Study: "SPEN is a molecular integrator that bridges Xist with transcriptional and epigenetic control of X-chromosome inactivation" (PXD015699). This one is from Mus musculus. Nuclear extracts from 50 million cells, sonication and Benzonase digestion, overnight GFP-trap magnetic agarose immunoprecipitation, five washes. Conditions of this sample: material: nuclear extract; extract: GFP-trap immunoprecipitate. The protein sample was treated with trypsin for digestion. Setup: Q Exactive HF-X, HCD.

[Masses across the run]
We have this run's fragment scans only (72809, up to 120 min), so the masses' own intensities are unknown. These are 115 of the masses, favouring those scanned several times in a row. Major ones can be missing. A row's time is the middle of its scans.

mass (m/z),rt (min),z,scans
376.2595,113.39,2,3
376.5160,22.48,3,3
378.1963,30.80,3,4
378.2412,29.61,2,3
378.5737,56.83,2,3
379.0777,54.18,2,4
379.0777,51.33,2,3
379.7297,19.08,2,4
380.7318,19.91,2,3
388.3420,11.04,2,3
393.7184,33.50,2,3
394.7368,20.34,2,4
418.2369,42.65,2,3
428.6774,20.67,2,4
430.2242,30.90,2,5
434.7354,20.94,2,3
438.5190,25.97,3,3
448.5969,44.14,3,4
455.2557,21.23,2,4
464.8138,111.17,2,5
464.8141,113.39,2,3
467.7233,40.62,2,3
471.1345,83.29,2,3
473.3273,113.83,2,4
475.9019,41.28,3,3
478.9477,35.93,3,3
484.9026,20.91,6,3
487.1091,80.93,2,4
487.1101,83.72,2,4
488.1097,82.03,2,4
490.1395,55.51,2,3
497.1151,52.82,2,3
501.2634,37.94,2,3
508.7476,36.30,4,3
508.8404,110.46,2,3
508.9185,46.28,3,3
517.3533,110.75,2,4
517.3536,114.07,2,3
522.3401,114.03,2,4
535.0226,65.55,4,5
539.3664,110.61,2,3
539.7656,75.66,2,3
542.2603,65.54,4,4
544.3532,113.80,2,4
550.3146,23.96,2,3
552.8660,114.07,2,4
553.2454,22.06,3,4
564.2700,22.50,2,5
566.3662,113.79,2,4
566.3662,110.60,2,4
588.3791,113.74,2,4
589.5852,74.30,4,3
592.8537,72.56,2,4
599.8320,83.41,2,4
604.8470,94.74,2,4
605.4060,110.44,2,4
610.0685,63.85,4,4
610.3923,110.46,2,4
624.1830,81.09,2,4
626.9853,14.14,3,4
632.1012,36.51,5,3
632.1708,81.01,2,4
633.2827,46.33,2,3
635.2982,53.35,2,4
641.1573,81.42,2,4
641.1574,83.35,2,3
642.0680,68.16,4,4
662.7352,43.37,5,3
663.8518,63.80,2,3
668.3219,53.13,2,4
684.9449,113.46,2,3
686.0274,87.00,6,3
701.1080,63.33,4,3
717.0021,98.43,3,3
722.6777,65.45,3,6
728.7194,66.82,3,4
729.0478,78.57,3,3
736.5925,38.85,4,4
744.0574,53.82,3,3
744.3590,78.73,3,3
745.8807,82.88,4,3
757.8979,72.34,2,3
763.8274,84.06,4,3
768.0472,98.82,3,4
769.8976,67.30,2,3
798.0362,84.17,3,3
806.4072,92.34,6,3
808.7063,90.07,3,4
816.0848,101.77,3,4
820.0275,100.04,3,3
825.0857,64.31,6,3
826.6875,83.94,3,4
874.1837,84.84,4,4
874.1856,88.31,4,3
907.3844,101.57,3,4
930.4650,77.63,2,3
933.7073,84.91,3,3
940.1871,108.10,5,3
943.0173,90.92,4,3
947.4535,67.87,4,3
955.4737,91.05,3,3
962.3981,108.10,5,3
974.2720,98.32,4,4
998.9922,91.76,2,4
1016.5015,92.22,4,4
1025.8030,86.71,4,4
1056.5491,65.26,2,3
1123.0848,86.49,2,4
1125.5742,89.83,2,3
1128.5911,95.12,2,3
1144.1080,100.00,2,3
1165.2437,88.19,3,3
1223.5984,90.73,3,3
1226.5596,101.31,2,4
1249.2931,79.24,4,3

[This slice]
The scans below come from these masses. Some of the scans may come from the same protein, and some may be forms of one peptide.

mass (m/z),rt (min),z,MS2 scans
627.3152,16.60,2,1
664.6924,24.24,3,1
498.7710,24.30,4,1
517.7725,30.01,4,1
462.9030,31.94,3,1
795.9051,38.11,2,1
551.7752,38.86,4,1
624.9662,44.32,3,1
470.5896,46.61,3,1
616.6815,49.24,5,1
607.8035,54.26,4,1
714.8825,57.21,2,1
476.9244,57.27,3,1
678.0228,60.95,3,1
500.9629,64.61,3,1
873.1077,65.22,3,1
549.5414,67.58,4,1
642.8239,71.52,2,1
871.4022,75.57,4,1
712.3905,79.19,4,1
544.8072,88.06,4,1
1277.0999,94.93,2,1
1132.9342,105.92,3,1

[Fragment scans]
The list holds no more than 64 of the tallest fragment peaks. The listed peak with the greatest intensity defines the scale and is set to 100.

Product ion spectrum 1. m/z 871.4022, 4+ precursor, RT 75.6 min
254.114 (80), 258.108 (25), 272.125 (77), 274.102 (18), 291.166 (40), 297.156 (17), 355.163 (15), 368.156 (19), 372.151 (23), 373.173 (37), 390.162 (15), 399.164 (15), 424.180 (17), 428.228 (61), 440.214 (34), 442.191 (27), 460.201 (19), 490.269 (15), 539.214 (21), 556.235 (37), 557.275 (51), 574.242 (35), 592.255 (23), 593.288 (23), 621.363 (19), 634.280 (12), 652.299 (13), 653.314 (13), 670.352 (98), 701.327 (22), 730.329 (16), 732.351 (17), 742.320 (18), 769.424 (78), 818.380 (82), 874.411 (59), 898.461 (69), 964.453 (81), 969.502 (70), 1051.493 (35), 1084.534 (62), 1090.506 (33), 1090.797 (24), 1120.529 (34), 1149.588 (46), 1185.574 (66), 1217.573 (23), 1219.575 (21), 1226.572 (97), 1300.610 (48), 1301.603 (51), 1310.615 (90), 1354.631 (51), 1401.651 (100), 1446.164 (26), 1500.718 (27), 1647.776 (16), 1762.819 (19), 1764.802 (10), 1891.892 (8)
Proposed sequence: TTSTSNPSSPAPDWYKDFVTDTDAEVLEHSGK - confident
Marked peaks: 1401.651 = y13; 670.352 = y6; 1226.572 = y21 2+; 1310.615 = y23 2+; 964.453 = y26 3+; 769.424 = y7; 272.125 = b3-H2O; 969.502 = y9; 898.461 = y8; 1185.574 = y11; 1084.534 = y10; 428.228 = y4; 1301.603 = y23-H2O 2+; 557.275 = y5; 1300.610 = y12; 291.166 = y3; 373.173 = b4-H2O; 574.242 = b6-H2O; 1120.529 = y19 2+; 440.214 = int. PSSPA; 1500.718 = y14; 1446.164 = y26 2+; 1217.573 = y21-H2O 2+; 592.255 = b6; 593.288 = y11 2+; 701.327 = y13 2+; 1762.819 = y16; 460.201 = b5-H2O; 1647.776 = y15; 390.162 = int. STSN; 399.164 = int. PDW; 490.269 = int. KDFV

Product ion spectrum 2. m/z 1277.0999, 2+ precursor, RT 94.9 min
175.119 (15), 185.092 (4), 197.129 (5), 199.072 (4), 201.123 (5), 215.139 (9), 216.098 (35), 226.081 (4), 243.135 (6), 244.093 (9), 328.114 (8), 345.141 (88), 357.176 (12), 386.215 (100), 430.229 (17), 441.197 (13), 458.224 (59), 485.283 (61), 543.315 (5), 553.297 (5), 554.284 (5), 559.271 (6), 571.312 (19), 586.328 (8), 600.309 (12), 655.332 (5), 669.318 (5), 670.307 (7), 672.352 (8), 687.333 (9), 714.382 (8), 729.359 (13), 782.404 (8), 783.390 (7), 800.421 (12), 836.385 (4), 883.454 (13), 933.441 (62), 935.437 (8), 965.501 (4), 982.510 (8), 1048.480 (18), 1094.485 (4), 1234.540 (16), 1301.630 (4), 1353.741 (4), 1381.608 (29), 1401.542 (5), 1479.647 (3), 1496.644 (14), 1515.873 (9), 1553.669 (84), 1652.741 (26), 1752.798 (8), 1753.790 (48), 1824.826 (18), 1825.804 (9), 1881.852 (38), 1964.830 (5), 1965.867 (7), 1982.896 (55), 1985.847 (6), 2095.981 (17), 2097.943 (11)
Proposed sequence: TNEIITGATVGDFWDGFEDVPNR - confident
Marked peaks: 386.215 = y3; 345.141 = b3; 1553.669 = y13; 933.441 = y8; 485.283 = y4; 458.224 = b4; 1982.896 = y18; 1753.790 = y15; 1881.852 = y17; 216.098 = b2; 1381.608 = y11; 1652.741 = y14; 571.312 = b5; 1048.480 = y9; 1824.826 = b17; 2095.981 = y19; 430.229 = a4; 1234.540 = y10; 175.119 = y1; 1496.644 = y12; 729.359 = y6; 441.197 = b4-NH3; 883.454 = b9-H2O; 600.309 = y5; 800.421 = b8; 357.176 = int. NEI; 215.139 = int. IT; 244.093 = int. NE; 782.404 = b8-H2O; 328.114 = b3-NH3; 982.510 = b10-H2O; 672.352 = b6; 783.390 = b8-NH3; 1965.867 = y18-NH3; 243.135 = int. EI; 197.129 = int. VP; 554.284 = b5-NH3; 543.315 = a5; 553.297 = b5-H2O; 655.332 = b6-NH3; 201.123 = int. TV; 226.081 = int. NE-H2O; 199.072 = b2-NH3; 1301.630 = b13-H2O

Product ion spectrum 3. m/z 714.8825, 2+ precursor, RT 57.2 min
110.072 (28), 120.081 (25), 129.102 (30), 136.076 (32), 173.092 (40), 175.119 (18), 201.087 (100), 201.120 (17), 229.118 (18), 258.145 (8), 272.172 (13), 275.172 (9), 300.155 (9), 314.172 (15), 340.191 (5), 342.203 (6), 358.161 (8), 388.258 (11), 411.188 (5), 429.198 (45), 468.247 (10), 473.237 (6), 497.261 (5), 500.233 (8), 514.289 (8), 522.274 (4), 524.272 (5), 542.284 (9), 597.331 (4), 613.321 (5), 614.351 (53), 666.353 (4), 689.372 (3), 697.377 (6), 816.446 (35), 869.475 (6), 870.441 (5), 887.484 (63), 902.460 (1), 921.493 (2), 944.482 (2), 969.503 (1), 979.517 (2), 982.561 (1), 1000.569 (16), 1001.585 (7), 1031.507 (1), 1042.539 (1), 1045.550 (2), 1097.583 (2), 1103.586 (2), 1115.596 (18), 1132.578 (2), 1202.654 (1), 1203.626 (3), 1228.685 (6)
Proposed sequence: AELDIATTPELQK - confident
Marked peaks: 201.087 = b2; 887.484 = y8; 614.351 = y5; 429.198 = b4; 173.092 = a2; 816.446 = y7; 129.102 = y1-H2O; 229.118 = int. LD; 1115.596 = y10; 1000.569 = y9; 314.172 = b3; 388.258 = y3; 468.247 = int. PELQ; 542.284 = b5; 300.155 = int. DIA; 275.172 = y2; 258.145 = y2-NH3; 358.161 = int. ELD; 514.289 = a5; 869.475 = y8-H2O; 1228.685 = y11; 342.203 = int. LDI; 613.321 = b6; 411.188 = b4-H2O; 524.272 = b5-H2O; 597.331 = y5-NH3; 1097.583 = y10-H2O; 982.561 = y9-H2O

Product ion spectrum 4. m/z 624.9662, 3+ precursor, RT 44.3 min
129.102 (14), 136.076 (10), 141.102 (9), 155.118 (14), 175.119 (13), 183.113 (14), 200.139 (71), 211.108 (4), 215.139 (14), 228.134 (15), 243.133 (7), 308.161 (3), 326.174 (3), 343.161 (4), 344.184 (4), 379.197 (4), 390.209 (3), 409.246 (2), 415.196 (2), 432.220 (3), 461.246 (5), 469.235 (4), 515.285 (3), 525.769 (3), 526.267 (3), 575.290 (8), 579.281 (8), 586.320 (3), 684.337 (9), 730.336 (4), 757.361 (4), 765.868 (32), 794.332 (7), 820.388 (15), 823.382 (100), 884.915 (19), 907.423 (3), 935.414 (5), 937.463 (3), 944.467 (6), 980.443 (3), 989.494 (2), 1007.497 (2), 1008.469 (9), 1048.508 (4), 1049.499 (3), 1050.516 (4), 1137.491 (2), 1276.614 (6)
Proposed sequence: NIDYYRLDGSTNAQSR - confident
Marked peaks: 823.382 = y14 2+; 200.139 = a2; 765.868 = y13 2+; 228.134 = b2; 820.388 = y8; 175.119 = y1; 136.076 = imm. Y; 684.337 = y12 2+; 575.290 = y5; 461.246 = y4; 935.414 = y9; 211.108 = b2-NH3; 1048.508 = y10; 757.361 = y13-NH3 2+; 343.161 = b3; 390.209 = y3; 415.196 = int. TNAQ

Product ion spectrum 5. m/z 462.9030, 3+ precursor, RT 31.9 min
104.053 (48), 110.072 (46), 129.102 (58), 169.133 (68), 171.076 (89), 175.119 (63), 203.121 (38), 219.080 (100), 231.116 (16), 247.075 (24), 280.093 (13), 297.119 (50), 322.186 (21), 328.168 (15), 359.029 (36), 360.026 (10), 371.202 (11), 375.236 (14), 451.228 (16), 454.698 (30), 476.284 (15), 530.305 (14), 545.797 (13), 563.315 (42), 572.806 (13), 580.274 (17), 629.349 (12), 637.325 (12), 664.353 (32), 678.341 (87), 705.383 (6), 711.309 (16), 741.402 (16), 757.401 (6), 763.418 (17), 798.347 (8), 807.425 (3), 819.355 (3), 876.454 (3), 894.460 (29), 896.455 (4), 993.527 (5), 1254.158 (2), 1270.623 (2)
Proposed sequence: [Gln->pyro-Glu]-QGQPVMVSGVHHK - probable
Marked peaks: 129.102 = y1-H2O; 297.119 = b3; 104.053 = imm. M; 110.072 = imm. H; 664.353 = y6; 894.460 = y8; 763.418 = y7; 328.168 = int. PVM; 545.797 = y10 2+; 280.093 = b3-NH3; 993.527 = y9; 876.454 = y8-H2O
Likely co-fragmented peptide: DMDSTLSR, charge 2, m/z 462.71; its peaks: 175.119 = y1; 247.075 = b2; 375.236 = y3; 476.284 = y4; 563.315 = y5; 678.341 = y6

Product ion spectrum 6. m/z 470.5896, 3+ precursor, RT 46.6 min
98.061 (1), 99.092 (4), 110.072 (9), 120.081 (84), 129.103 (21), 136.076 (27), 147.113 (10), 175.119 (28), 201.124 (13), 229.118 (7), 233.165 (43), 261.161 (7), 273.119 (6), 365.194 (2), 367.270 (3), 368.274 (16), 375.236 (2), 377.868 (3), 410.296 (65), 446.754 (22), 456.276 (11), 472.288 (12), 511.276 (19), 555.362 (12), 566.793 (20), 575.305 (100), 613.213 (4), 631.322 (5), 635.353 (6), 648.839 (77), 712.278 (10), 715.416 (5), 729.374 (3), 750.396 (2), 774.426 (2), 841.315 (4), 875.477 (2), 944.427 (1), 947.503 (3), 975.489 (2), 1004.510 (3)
Proposed sequence: LFQETRYPSLR - confident
Marked peaks: 575.305 = y9 2+; 120.081 = imm. F; 648.839 = y10 2+; 233.165 = a2; 175.119 = y1; 136.076 = imm. Y; 446.754 = y7 2+; 566.793 = y9-NH3 2+; 511.276 = y8 2+; 201.124 = int. SL; 472.288 = y4; 261.161 = b2; 635.353 = y5; 1004.510 = y8-NH3; 375.236 = y3; 875.477 = y7-NH3; 774.426 = y6-NH3

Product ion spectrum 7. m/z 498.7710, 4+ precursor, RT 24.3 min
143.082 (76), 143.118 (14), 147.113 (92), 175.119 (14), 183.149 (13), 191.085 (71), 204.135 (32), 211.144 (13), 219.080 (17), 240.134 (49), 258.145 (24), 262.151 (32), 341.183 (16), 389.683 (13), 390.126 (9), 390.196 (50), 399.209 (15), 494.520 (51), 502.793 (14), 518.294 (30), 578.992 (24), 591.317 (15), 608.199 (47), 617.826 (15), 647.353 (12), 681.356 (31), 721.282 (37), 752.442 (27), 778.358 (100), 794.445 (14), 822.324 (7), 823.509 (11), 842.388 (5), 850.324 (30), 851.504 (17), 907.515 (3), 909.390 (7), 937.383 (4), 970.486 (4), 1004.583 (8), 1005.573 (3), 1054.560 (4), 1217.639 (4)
Proposed sequence: EKTEDKEKPLIYKGEGK - confident
Marked peaks: 147.113 = y1; 494.520 = precursor-NH3 4+; 390.196 = y4; 240.134 = b2-H2O; 204.135 = y2; 681.356 = y6; 518.294 = y5; 258.145 = b2; 341.183 = y6 2+; 502.793 = y9 2+; 794.445 = y7; 183.149 = int. PL-CO; 211.144 = int. PL; 647.353 = b11-H2O 2+; 1004.583 = y9; 842.388 = b7-H2O; 970.486 = b8-H2O; 907.515 = y8

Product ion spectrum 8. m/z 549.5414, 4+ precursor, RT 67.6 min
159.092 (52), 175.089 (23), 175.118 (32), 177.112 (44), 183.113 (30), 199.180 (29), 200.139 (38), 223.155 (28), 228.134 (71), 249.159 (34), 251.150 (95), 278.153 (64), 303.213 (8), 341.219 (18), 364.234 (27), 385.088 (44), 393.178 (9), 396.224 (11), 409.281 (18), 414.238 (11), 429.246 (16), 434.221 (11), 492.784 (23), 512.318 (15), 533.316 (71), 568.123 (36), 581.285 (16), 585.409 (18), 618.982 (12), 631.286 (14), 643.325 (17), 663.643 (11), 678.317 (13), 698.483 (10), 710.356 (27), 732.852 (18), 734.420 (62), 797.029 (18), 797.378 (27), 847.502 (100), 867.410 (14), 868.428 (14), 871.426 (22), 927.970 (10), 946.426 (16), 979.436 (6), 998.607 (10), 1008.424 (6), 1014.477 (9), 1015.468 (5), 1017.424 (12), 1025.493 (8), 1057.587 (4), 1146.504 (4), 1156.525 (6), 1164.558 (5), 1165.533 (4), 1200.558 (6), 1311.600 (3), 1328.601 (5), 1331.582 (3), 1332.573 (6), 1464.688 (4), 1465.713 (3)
Proposed sequence: LNLIGDKLQWFHSHLDMK - confident
Marked peaks: 228.134 = b2; 278.153 = y2; 159.092 = imm. W; 200.139 = a2; 871.426 = y14 2+; 341.219 = b3; 643.325 = y5; 581.285 = y14 3+; 867.410 = y7; 618.982 = y15 3+; 927.970 = y15 2+; 1014.477 = y8; 393.178 = y3; 1200.558 = y9; 1328.601 = y10; 1311.600 = y10-NH3

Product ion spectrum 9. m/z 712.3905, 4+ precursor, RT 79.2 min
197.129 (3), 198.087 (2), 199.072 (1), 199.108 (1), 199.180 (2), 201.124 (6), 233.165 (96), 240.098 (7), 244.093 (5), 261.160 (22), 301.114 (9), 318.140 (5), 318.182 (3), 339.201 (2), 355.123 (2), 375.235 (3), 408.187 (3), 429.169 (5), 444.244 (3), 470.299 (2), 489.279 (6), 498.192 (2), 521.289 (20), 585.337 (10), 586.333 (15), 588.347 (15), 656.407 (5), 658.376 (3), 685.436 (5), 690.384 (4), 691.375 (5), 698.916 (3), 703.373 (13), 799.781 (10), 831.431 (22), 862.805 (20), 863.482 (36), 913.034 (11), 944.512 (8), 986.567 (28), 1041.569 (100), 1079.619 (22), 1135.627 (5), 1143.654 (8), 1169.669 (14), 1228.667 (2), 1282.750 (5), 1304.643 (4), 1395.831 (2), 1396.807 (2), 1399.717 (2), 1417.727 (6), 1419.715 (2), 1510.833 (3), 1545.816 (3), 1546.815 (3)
Proposed sequence: FLGDQQSVFVSKDLLKPIQDVNSLR - confident
Marked peaks: 1041.569 = y9; 233.165 = a2; 986.567 = y17 2+; 1079.619 = y19 2+; 831.431 = y7; 261.160 = b2; 862.805 = y23 3+; 521.289 = y9 2+; 588.347 = y5; 1169.669 = y10; 703.373 = y6; 913.034 = y16 2+; 585.337 = y10 2+; 301.114 = int. GDQ; 944.512 = y8; 1143.654 = y20 2+; 489.279 = y4; 201.124 = int. SL; 244.093 = int. DQ; 1282.750 = y11; 318.182 = b3; 444.244 = int. SKDL; 375.235 = y3; 339.201 = int. PIQ; 470.299 = int. KDLL; 1395.831 = y12

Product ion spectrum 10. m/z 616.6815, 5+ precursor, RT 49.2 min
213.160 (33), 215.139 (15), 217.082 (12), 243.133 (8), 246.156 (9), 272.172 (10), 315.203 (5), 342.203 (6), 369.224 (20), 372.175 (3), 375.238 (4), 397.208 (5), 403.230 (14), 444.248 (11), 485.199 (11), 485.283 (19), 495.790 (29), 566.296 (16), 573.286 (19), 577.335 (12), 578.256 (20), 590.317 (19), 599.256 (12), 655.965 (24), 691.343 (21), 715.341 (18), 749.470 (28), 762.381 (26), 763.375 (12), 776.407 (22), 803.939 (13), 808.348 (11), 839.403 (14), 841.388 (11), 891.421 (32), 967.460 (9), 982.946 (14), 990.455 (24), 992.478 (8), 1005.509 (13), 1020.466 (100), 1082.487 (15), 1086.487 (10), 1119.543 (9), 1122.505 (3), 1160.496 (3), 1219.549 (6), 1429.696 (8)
Proposed sequence: KVSEEQGQDNPADHDPIHDQSWYLDR - probable
Marked peaks: 990.455 = b18-H2O 2+; 578.256 = int. WYLD; 573.286 = b5; 715.341 = y11 2+; 566.296 = y4; 1082.487 = y8; 982.946 = y16 2+; 839.403 = y6; 403.230 = y3; 841.388 = y13 2+; 444.248 = b4; 967.460 = y7; 1429.696 = y11; 1219.549 = y9; 315.203 = b3

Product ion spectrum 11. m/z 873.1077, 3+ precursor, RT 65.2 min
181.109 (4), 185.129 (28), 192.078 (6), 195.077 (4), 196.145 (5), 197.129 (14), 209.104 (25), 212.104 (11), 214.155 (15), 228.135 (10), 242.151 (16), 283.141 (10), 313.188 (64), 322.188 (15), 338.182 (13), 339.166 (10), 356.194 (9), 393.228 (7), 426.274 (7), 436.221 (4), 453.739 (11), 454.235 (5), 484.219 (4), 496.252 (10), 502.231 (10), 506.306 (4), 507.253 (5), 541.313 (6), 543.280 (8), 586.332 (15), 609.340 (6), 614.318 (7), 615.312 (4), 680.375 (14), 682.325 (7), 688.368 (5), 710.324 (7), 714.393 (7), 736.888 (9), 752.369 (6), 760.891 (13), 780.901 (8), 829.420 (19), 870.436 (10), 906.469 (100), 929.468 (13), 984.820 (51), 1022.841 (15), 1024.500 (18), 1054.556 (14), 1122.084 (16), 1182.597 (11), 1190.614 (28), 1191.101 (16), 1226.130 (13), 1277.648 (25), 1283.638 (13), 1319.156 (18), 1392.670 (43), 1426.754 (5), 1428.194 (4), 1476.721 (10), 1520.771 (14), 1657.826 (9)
Proposed sequence: AHLALEEDLNSEIQALDDVHKEK - probable
Marked peaks: 209.104 = b2; 322.188 = b3; 1054.556 = y9; 1182.597 = y10; 870.436 = y7; 393.228 = b4; 541.313 = y4; 506.306 = b5; 181.109 = a2
Likely co-fragmented peptide: AIQINPAFADAHSNLASIHKDSGNIPEAIASYR, charge 4, m/z 873.70; its peaks: 185.129 = b2; 313.188 = b3; 338.182 = y2; 426.274 = b4; 496.252 = y4; 609.340 = y5; 680.375 = y6; 906.469 = y8; 1190.614 = y11; 1277.648 = y12; 1520.771 = y14; 1657.826 = y15

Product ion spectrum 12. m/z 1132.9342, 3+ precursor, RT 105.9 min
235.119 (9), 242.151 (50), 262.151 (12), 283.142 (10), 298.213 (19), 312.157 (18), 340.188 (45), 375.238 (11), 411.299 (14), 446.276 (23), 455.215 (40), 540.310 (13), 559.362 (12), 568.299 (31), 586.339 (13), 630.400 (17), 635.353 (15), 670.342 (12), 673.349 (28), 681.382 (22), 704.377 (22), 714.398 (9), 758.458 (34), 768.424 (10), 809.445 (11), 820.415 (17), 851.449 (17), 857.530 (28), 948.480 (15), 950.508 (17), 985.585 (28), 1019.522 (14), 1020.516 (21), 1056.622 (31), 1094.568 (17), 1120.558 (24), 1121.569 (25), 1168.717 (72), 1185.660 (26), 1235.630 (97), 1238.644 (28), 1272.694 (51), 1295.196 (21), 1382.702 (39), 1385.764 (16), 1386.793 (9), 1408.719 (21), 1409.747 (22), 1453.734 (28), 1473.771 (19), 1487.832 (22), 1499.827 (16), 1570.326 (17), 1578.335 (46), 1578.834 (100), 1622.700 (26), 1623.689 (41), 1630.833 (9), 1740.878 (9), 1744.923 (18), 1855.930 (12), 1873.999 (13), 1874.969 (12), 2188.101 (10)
Proposed sequence: IQPLEDIISTVWKENMNLSEAQVQALALSR - confident
Marked peaks: 1578.834 = y28 2+ M+1; 1272.694 = y12; 242.151 = b2; 1578.335 = y28 2+; 340.188 = int. PLE; 455.215 = int. PLED; 758.458 = y7; 568.299 = int. PLEDI; 1056.622 = y10; 985.585 = y9; 857.530 = y8; 1185.660 = y11; 446.276 = y4; 681.382 = int. PLEDII; 1408.719 = y25 2+; 298.213 = int. LAL; 1744.923 = y16; 1094.568 = y19 2+; 630.400 = y6; 1385.764 = y13; 1499.827 = y14; 262.151 = y2; 1855.930 = y17-H2O; 559.362 = y5; 375.238 = y3; 809.445 = b7; 2188.101 = y19; 1630.833 = y15

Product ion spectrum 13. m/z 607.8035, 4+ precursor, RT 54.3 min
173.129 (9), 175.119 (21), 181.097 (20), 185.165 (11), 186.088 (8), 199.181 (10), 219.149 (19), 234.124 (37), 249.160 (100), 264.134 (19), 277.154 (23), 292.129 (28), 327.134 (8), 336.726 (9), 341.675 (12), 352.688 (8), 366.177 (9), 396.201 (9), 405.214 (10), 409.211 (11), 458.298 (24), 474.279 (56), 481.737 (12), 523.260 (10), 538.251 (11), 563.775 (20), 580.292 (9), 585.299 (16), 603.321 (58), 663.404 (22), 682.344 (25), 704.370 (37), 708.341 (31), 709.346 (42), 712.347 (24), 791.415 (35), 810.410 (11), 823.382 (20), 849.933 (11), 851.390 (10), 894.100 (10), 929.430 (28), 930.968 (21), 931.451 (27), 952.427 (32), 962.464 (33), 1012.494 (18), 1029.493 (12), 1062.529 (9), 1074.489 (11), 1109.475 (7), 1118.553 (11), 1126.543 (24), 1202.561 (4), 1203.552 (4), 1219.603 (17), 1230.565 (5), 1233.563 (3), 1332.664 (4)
Proposed sequence: LYQYYLDHLTGVGNSTEGGRGK - confident
Marked peaks: 249.160 = a2; 603.321 = y6; 474.279 = y5; 704.370 = y7; 962.464 = y10; 292.129 = int. YQ; 277.154 = b2; 930.968 = y18 2+; 264.134 = int. YQ-CO; 1012.494 = y19 2+; 1219.603 = y13; 481.737 = y10 2+; 1118.553 = y12; 405.214 = b3; 396.201 = y8 2+; 366.177 = int. LDH; 352.688 = y7 2+; 327.134 = int. YY

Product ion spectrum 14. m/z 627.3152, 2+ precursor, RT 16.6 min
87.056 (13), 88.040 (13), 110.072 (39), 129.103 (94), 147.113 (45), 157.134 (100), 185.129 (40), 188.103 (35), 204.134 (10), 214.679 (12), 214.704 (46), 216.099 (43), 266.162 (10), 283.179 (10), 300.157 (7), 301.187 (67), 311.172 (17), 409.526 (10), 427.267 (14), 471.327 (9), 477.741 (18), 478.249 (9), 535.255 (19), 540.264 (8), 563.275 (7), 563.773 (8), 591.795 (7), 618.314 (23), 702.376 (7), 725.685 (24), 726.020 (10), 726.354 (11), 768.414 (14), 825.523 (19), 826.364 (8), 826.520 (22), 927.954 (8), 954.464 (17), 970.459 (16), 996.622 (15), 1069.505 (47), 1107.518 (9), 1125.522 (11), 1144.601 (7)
Proposed sequence: AIDGEEQRAHK - confident
Marked peaks: 157.134 = a2; 129.103 = y1-H2O; 1069.505 = y9; 147.113 = y1; 185.129 = b2; 110.072 = imm. H; 618.314 = precursor-H2O 2+; 535.255 = y9 2+; 477.741 = y8 2+; 954.464 = y8; 970.459 = b9; 768.414 = y6; 88.040 = imm. D; 266.162 = y2-H2O; 1107.518 = b10; 591.795 = y10 2+; 300.157 = b3

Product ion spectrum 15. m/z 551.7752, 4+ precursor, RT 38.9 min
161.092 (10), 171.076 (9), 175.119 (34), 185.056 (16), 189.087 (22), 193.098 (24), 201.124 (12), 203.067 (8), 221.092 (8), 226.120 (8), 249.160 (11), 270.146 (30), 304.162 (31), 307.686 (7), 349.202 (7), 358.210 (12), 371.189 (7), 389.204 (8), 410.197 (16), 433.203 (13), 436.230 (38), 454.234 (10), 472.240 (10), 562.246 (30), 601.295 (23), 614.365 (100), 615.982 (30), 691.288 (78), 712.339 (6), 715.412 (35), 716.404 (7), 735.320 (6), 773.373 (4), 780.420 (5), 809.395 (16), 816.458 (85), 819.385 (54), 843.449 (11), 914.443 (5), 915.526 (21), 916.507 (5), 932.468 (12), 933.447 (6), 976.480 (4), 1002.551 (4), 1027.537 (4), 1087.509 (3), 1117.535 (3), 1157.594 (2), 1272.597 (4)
Proposed sequence: DDKLRTETQNALKEEEER - confident
Marked peaks: 691.288 = y5; 819.385 = y6; 175.119 = y1; 304.162 = y2; 615.982 = y15 3+; 562.246 = y4; 601.295 = b10 2+; 410.197 = y6 2+; 433.203 = y3; 932.468 = y7; 472.240 = b4; 454.234 = b4-H2O; 171.076 = b3-H2O 2+; 203.067 = a2

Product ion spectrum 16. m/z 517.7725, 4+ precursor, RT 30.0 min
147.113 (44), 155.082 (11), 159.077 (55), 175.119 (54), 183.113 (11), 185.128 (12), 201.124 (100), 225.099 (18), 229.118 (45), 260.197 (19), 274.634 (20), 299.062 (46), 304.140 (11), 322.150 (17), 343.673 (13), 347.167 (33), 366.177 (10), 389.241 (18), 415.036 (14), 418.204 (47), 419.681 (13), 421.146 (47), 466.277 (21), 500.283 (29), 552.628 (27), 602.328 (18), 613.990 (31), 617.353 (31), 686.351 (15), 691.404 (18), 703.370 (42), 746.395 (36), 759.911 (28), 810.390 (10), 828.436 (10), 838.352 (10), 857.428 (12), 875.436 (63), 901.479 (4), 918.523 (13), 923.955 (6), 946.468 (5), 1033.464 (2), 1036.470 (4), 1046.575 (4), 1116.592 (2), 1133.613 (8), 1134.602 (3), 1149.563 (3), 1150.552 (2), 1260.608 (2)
Proposed sequence: VEPSHLGSQSQNLKETSVK - confident
Marked peaks: 201.124 = a2; 229.118 = b2; 147.113 = y1; 703.370 = y13 2+; 613.990 = y17 3+; 759.911 = y14 2+; 552.628 = y15 3+; 691.404 = y6; 322.150 = int. PSH; 918.523 = y8; 304.140 = int. PSH-H2O; 828.436 = y15 2+; 1133.613 = y10; 1046.575 = y9; 1150.552 = b11; 1116.592 = y10-NH3

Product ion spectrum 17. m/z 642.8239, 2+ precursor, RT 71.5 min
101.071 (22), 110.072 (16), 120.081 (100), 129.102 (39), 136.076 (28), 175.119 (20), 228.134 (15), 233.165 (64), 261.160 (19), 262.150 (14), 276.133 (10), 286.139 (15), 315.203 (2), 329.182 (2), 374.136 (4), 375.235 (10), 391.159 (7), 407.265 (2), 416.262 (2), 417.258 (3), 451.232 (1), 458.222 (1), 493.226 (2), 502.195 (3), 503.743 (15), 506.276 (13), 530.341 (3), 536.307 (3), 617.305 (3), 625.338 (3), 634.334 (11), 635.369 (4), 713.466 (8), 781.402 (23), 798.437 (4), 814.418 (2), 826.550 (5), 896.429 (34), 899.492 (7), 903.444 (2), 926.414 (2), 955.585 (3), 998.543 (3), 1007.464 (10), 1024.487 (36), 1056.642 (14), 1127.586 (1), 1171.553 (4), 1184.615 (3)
Proposed sequence: LFQDFQMLSR - confident
Marked peaks: 120.081 = imm. F; 233.165 = a2; 1024.487 = y8; 896.429 = y7; 781.402 = y6; 101.071 = imm. Q; 175.119 = y1; 261.160 = b2; 503.743 = y8-H2O 2+; 262.150 = y2; 506.276 = y4; 634.334 = y5; 276.133 = int. FQ; 1007.464 = y8-NH3; 375.235 = y3; 391.159 = int. FQD; 1171.553 = y9; 617.305 = y5-NH3

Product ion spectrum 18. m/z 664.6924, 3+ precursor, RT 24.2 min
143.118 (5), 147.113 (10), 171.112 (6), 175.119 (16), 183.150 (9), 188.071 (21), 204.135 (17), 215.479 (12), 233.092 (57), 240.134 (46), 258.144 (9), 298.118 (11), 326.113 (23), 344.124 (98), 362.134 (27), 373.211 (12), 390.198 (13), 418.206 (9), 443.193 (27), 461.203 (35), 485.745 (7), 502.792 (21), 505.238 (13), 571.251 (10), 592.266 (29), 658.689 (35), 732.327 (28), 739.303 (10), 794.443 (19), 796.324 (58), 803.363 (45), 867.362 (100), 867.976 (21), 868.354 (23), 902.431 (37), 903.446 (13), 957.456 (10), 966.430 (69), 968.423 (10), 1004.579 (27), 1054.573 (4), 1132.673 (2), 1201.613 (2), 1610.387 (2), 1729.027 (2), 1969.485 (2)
Same neutral mass as scan 7, at another charge and at about the same time. The peaks in common include that scan's b2, y1, y2, y4, y7, y9 and y9 2+.
Proposed sequence: EKTEDKEKPLIYKGEGK - probable
Marked peaks: 240.134 = b2-H2O; 658.689 = precursor-H2O 3+; 1004.579 = y9; 867.976 = y15 2+; 502.792 = y9 2+; 794.443 = y7; 204.135 = y2; 390.198 = y4; 147.113 = y1; 258.144 = b2; 485.745 = b8-H2O 2+; 1132.673 = y10

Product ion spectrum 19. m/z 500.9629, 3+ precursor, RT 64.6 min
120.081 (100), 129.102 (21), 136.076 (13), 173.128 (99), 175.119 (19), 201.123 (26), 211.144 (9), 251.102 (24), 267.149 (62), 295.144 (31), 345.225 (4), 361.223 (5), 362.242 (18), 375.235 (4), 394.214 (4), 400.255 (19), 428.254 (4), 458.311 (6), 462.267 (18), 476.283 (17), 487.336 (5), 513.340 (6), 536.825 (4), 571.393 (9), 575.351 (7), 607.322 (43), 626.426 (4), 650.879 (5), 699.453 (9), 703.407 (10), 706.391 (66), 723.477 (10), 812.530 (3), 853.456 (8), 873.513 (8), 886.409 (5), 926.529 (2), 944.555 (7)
Proposed sequence: SLLDKAGLGAITSVR - confident
Marked peaks: 173.128 = a2; 201.123 = b2; 175.119 = y1; 462.267 = y4; 703.407 = y7; 873.513 = y9; 575.351 = y5; 944.555 = y10; 650.879 = y13 2+; 361.223 = y3; 536.825 = y11 2+; 428.254 = b9 2+; 926.529 = b10
Likely co-fragmented peptide: FFVMTSLR, charge 2, m/z 500.77; its peaks: 295.144 = b2; 375.235 = y3; 394.214 = b3; 476.283 = y4; 607.322 = y5; 706.391 = y6; 853.456 = y7

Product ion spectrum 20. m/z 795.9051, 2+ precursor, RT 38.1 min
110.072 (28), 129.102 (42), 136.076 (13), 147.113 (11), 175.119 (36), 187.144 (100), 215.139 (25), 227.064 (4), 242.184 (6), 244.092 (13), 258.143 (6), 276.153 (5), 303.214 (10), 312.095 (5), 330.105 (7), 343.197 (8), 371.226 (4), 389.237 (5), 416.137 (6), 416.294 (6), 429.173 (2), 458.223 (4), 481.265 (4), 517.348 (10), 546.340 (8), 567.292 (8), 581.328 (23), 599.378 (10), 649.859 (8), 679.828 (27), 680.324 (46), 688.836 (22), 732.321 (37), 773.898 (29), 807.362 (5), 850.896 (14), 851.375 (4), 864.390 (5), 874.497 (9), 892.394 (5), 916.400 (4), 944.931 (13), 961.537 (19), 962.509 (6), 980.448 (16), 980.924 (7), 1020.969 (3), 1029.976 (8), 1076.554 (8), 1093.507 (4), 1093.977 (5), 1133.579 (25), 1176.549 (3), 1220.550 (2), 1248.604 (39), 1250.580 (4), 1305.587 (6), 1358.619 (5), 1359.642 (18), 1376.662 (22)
Proposed sequence: TIQDGDSDELTIKR - confident
Marked peaks: 187.144 = a2; 680.324 = y12-NH3 2+; 1248.604 = y11; 175.119 = y1; 679.828 = y12-H2O 2+; 215.139 = b2; 1133.579 = y10; 1376.662 = y12; 688.836 = y12 2+; 961.537 = y8; 1359.642 = y12-NH3; 244.092 = int. QD; 517.348 = y4; 303.214 = y2; 874.497 = y7; 343.197 = b3; 567.292 = y10 2+; 1076.554 = y9; 242.184 = int. IK; 416.137 = int. QDGD; 416.294 = y3; 481.265 = y8 2+; 458.223 = b4

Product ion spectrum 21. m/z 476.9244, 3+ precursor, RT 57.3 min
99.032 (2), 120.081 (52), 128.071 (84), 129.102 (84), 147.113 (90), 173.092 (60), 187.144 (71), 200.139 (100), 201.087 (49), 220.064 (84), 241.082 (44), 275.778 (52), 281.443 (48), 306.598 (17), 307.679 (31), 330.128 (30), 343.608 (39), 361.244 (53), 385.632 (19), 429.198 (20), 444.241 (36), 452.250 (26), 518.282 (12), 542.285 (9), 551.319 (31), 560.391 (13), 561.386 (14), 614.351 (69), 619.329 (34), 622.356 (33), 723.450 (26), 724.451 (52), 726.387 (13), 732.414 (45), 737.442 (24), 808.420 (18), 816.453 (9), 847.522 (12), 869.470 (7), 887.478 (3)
The same neutral mass as scan 3, at another charge and at about the same time. Shared peaks include scan 3's b2, b4, b5, y5, y7 and y8.
Proposed sequence: AELDIATTPELQK - confident
Marked peaks: 147.113 = y1; 129.102 = y1-H2O; 614.351 = y5; 173.092 = a2; 201.087 = b2; 444.241 = y8 2+; 307.679 = y5 2+; 429.198 = b4; 816.453 = y7; 542.285 = b5; 869.470 = y8-H2O; 887.478 = y8

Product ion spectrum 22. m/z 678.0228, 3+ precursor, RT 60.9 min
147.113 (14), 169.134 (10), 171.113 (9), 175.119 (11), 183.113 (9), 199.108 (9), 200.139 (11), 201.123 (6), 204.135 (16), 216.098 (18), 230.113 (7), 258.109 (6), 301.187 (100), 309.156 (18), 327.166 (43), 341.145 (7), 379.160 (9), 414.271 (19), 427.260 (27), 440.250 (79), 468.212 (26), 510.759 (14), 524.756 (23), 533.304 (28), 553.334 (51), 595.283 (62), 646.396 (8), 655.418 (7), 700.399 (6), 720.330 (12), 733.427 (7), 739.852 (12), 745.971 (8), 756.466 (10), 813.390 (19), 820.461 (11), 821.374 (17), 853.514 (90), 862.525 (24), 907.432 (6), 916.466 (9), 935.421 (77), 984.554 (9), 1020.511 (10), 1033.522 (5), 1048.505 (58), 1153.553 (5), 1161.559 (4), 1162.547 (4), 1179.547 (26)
Proposed sequence: SQIHEPENLMPTQIIPGK - confident
Marked peaks: 301.187 = y3; 853.514 = y8; 440.250 = int. PTQI; 935.421 = b8; 595.283 = b5; 1048.505 = b9; 553.334 = int. PTQII; 327.166 = int. PTQ; 427.260 = y8 2+; 1179.547 = b10; 468.212 = b8 2+; 524.756 = b9 2+; 414.271 = y4; 309.156 = int. PTQ-H2O; 216.098 = b2; 821.374 = b7; 204.135 = y2; 147.113 = y1; 756.466 = y7; 1020.511 = a9; 171.113 = int. PT-CO; 199.108 = int. PT; 984.554 = y9; 655.418 = y6; 230.113 = int. TQ; 341.145 = int. PEN; 907.432 = a8

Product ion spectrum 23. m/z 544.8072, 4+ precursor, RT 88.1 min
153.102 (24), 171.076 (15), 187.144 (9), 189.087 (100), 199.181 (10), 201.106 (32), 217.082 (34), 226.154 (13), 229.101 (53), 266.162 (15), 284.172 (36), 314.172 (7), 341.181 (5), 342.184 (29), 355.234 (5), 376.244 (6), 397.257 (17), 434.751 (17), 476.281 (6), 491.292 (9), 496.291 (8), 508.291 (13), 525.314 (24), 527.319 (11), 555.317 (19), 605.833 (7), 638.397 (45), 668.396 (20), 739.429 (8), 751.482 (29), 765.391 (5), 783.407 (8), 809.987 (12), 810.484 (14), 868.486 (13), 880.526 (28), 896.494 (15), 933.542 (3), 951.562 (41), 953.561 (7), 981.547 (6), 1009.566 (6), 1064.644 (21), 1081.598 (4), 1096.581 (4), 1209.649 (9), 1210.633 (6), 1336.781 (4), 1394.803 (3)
Proposed sequence: DTPMLPKDTILAELLQIHK - confident
Marked peaks: 189.087 = a2; 229.101 = int. PM; 638.397 = y5; 951.562 = y8; 284.172 = y2; 217.082 = b2; 201.106 = int. PM-CO; 751.482 = y6; 342.184 = int. PML; 880.526 = y7; 525.314 = y4; 1064.644 = y9; 668.396 = int. PKDTIL; 555.317 = int. PKDTI; 397.257 = y3; 266.162 = y2-H2O; 810.484 = y14 2+ M+1; 508.291 = y4-NH3; 226.154 = int. PK; 809.987 = y14 2+; 783.407 = b7; 314.172 = int. LAE; 376.244 = y6 2+; 476.281 = y8 2+; 341.181 = int. PKD; 355.234 = int. LLQ; 765.391 = b7-H2O; 933.542 = y8-H2O

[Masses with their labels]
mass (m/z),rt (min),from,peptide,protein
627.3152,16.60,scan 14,AIDGEEQRAHK,Atrx
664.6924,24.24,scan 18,EKTEDKEKPLIYKGEGK,Atrx
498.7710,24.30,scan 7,EKTEDKEKPLIYKGEGK,Atrx
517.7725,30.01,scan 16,VEPSHLGSQSQNLKETSVK,Kdm3a
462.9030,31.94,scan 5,[Gln->pyro-Glu]-QGQPVMVSGVHHK,Kdm3a
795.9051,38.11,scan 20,TIQDGDSDELTIKR,Kdm3a
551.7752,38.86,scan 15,DDKLRTETQNALKEEEER,Atrx
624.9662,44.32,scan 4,NIDYYRLDGSTNAQSR,Atrx
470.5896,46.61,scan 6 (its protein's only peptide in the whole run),LFQETRYPSLR,Rhox6 (rests on one peptide)
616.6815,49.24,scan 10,KVSEEQGQDNPADHDPIHDQSWYLDR,Kdm3a
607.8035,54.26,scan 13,LYQYYLDHLTGVGNSTEGGRGK,Atrx
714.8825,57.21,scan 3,AELDIATTPELQK,Kdm3a
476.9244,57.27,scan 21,AELDIATTPELQK,Kdm3a
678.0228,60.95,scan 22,SQIHEPENLMPTQIIPGK,Kdm3a
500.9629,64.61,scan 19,SLLDKAGLGAITSVR,Kdm3a
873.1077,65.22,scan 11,AHLALEEDLNSEIQALDDVHKEK,Atrx
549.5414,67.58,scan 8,LNLIGDKLQWFHSHLDMK,Tma16
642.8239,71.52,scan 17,LFQDFQMLSR,Atrx
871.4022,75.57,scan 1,TTSTSNPSSPAPDWYKDFVTDTDAEVLEHSGK,Atrx
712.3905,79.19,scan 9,FLGDQQSVFVSKDLLKPIQDVNSLR,Kdm3a
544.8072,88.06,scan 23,DTPMLPKDTILAELLQIHK,Atrx
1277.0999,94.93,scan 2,TNEIITGATVGDFWDGFEDVPNR,Kdm3a
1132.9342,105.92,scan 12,IQPLEDIISTVWKENMNLSEAQVQALALSR,Atrx

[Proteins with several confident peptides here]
- Scans 1, 4, 7, 11, 12, 13, 14, 15, 17, 18 and 23: 10 peptides of Transcriptional regulator ATRX (Atrx, Q61687). These scans cover residues 406-428, 469-479, 1471-1488, 1831-1852, 1857-1866, 1971-2002, 2043-2059, 2063-2078, 2210-2228 and 2330-2359 of its 2476 residues.
- Scans 2, 3, 5, 9, 10, 16, 19, 20, 21 and 22: 9 peptides of Lysine-specific demethylase 3A (Kdm3a, Q6PCM1). These scans cover residues 118-157, 427-439, 472-490, 712-729, 972-984, 1011-1033, 1151-1164 and 1193-1218 of its 1323 residues.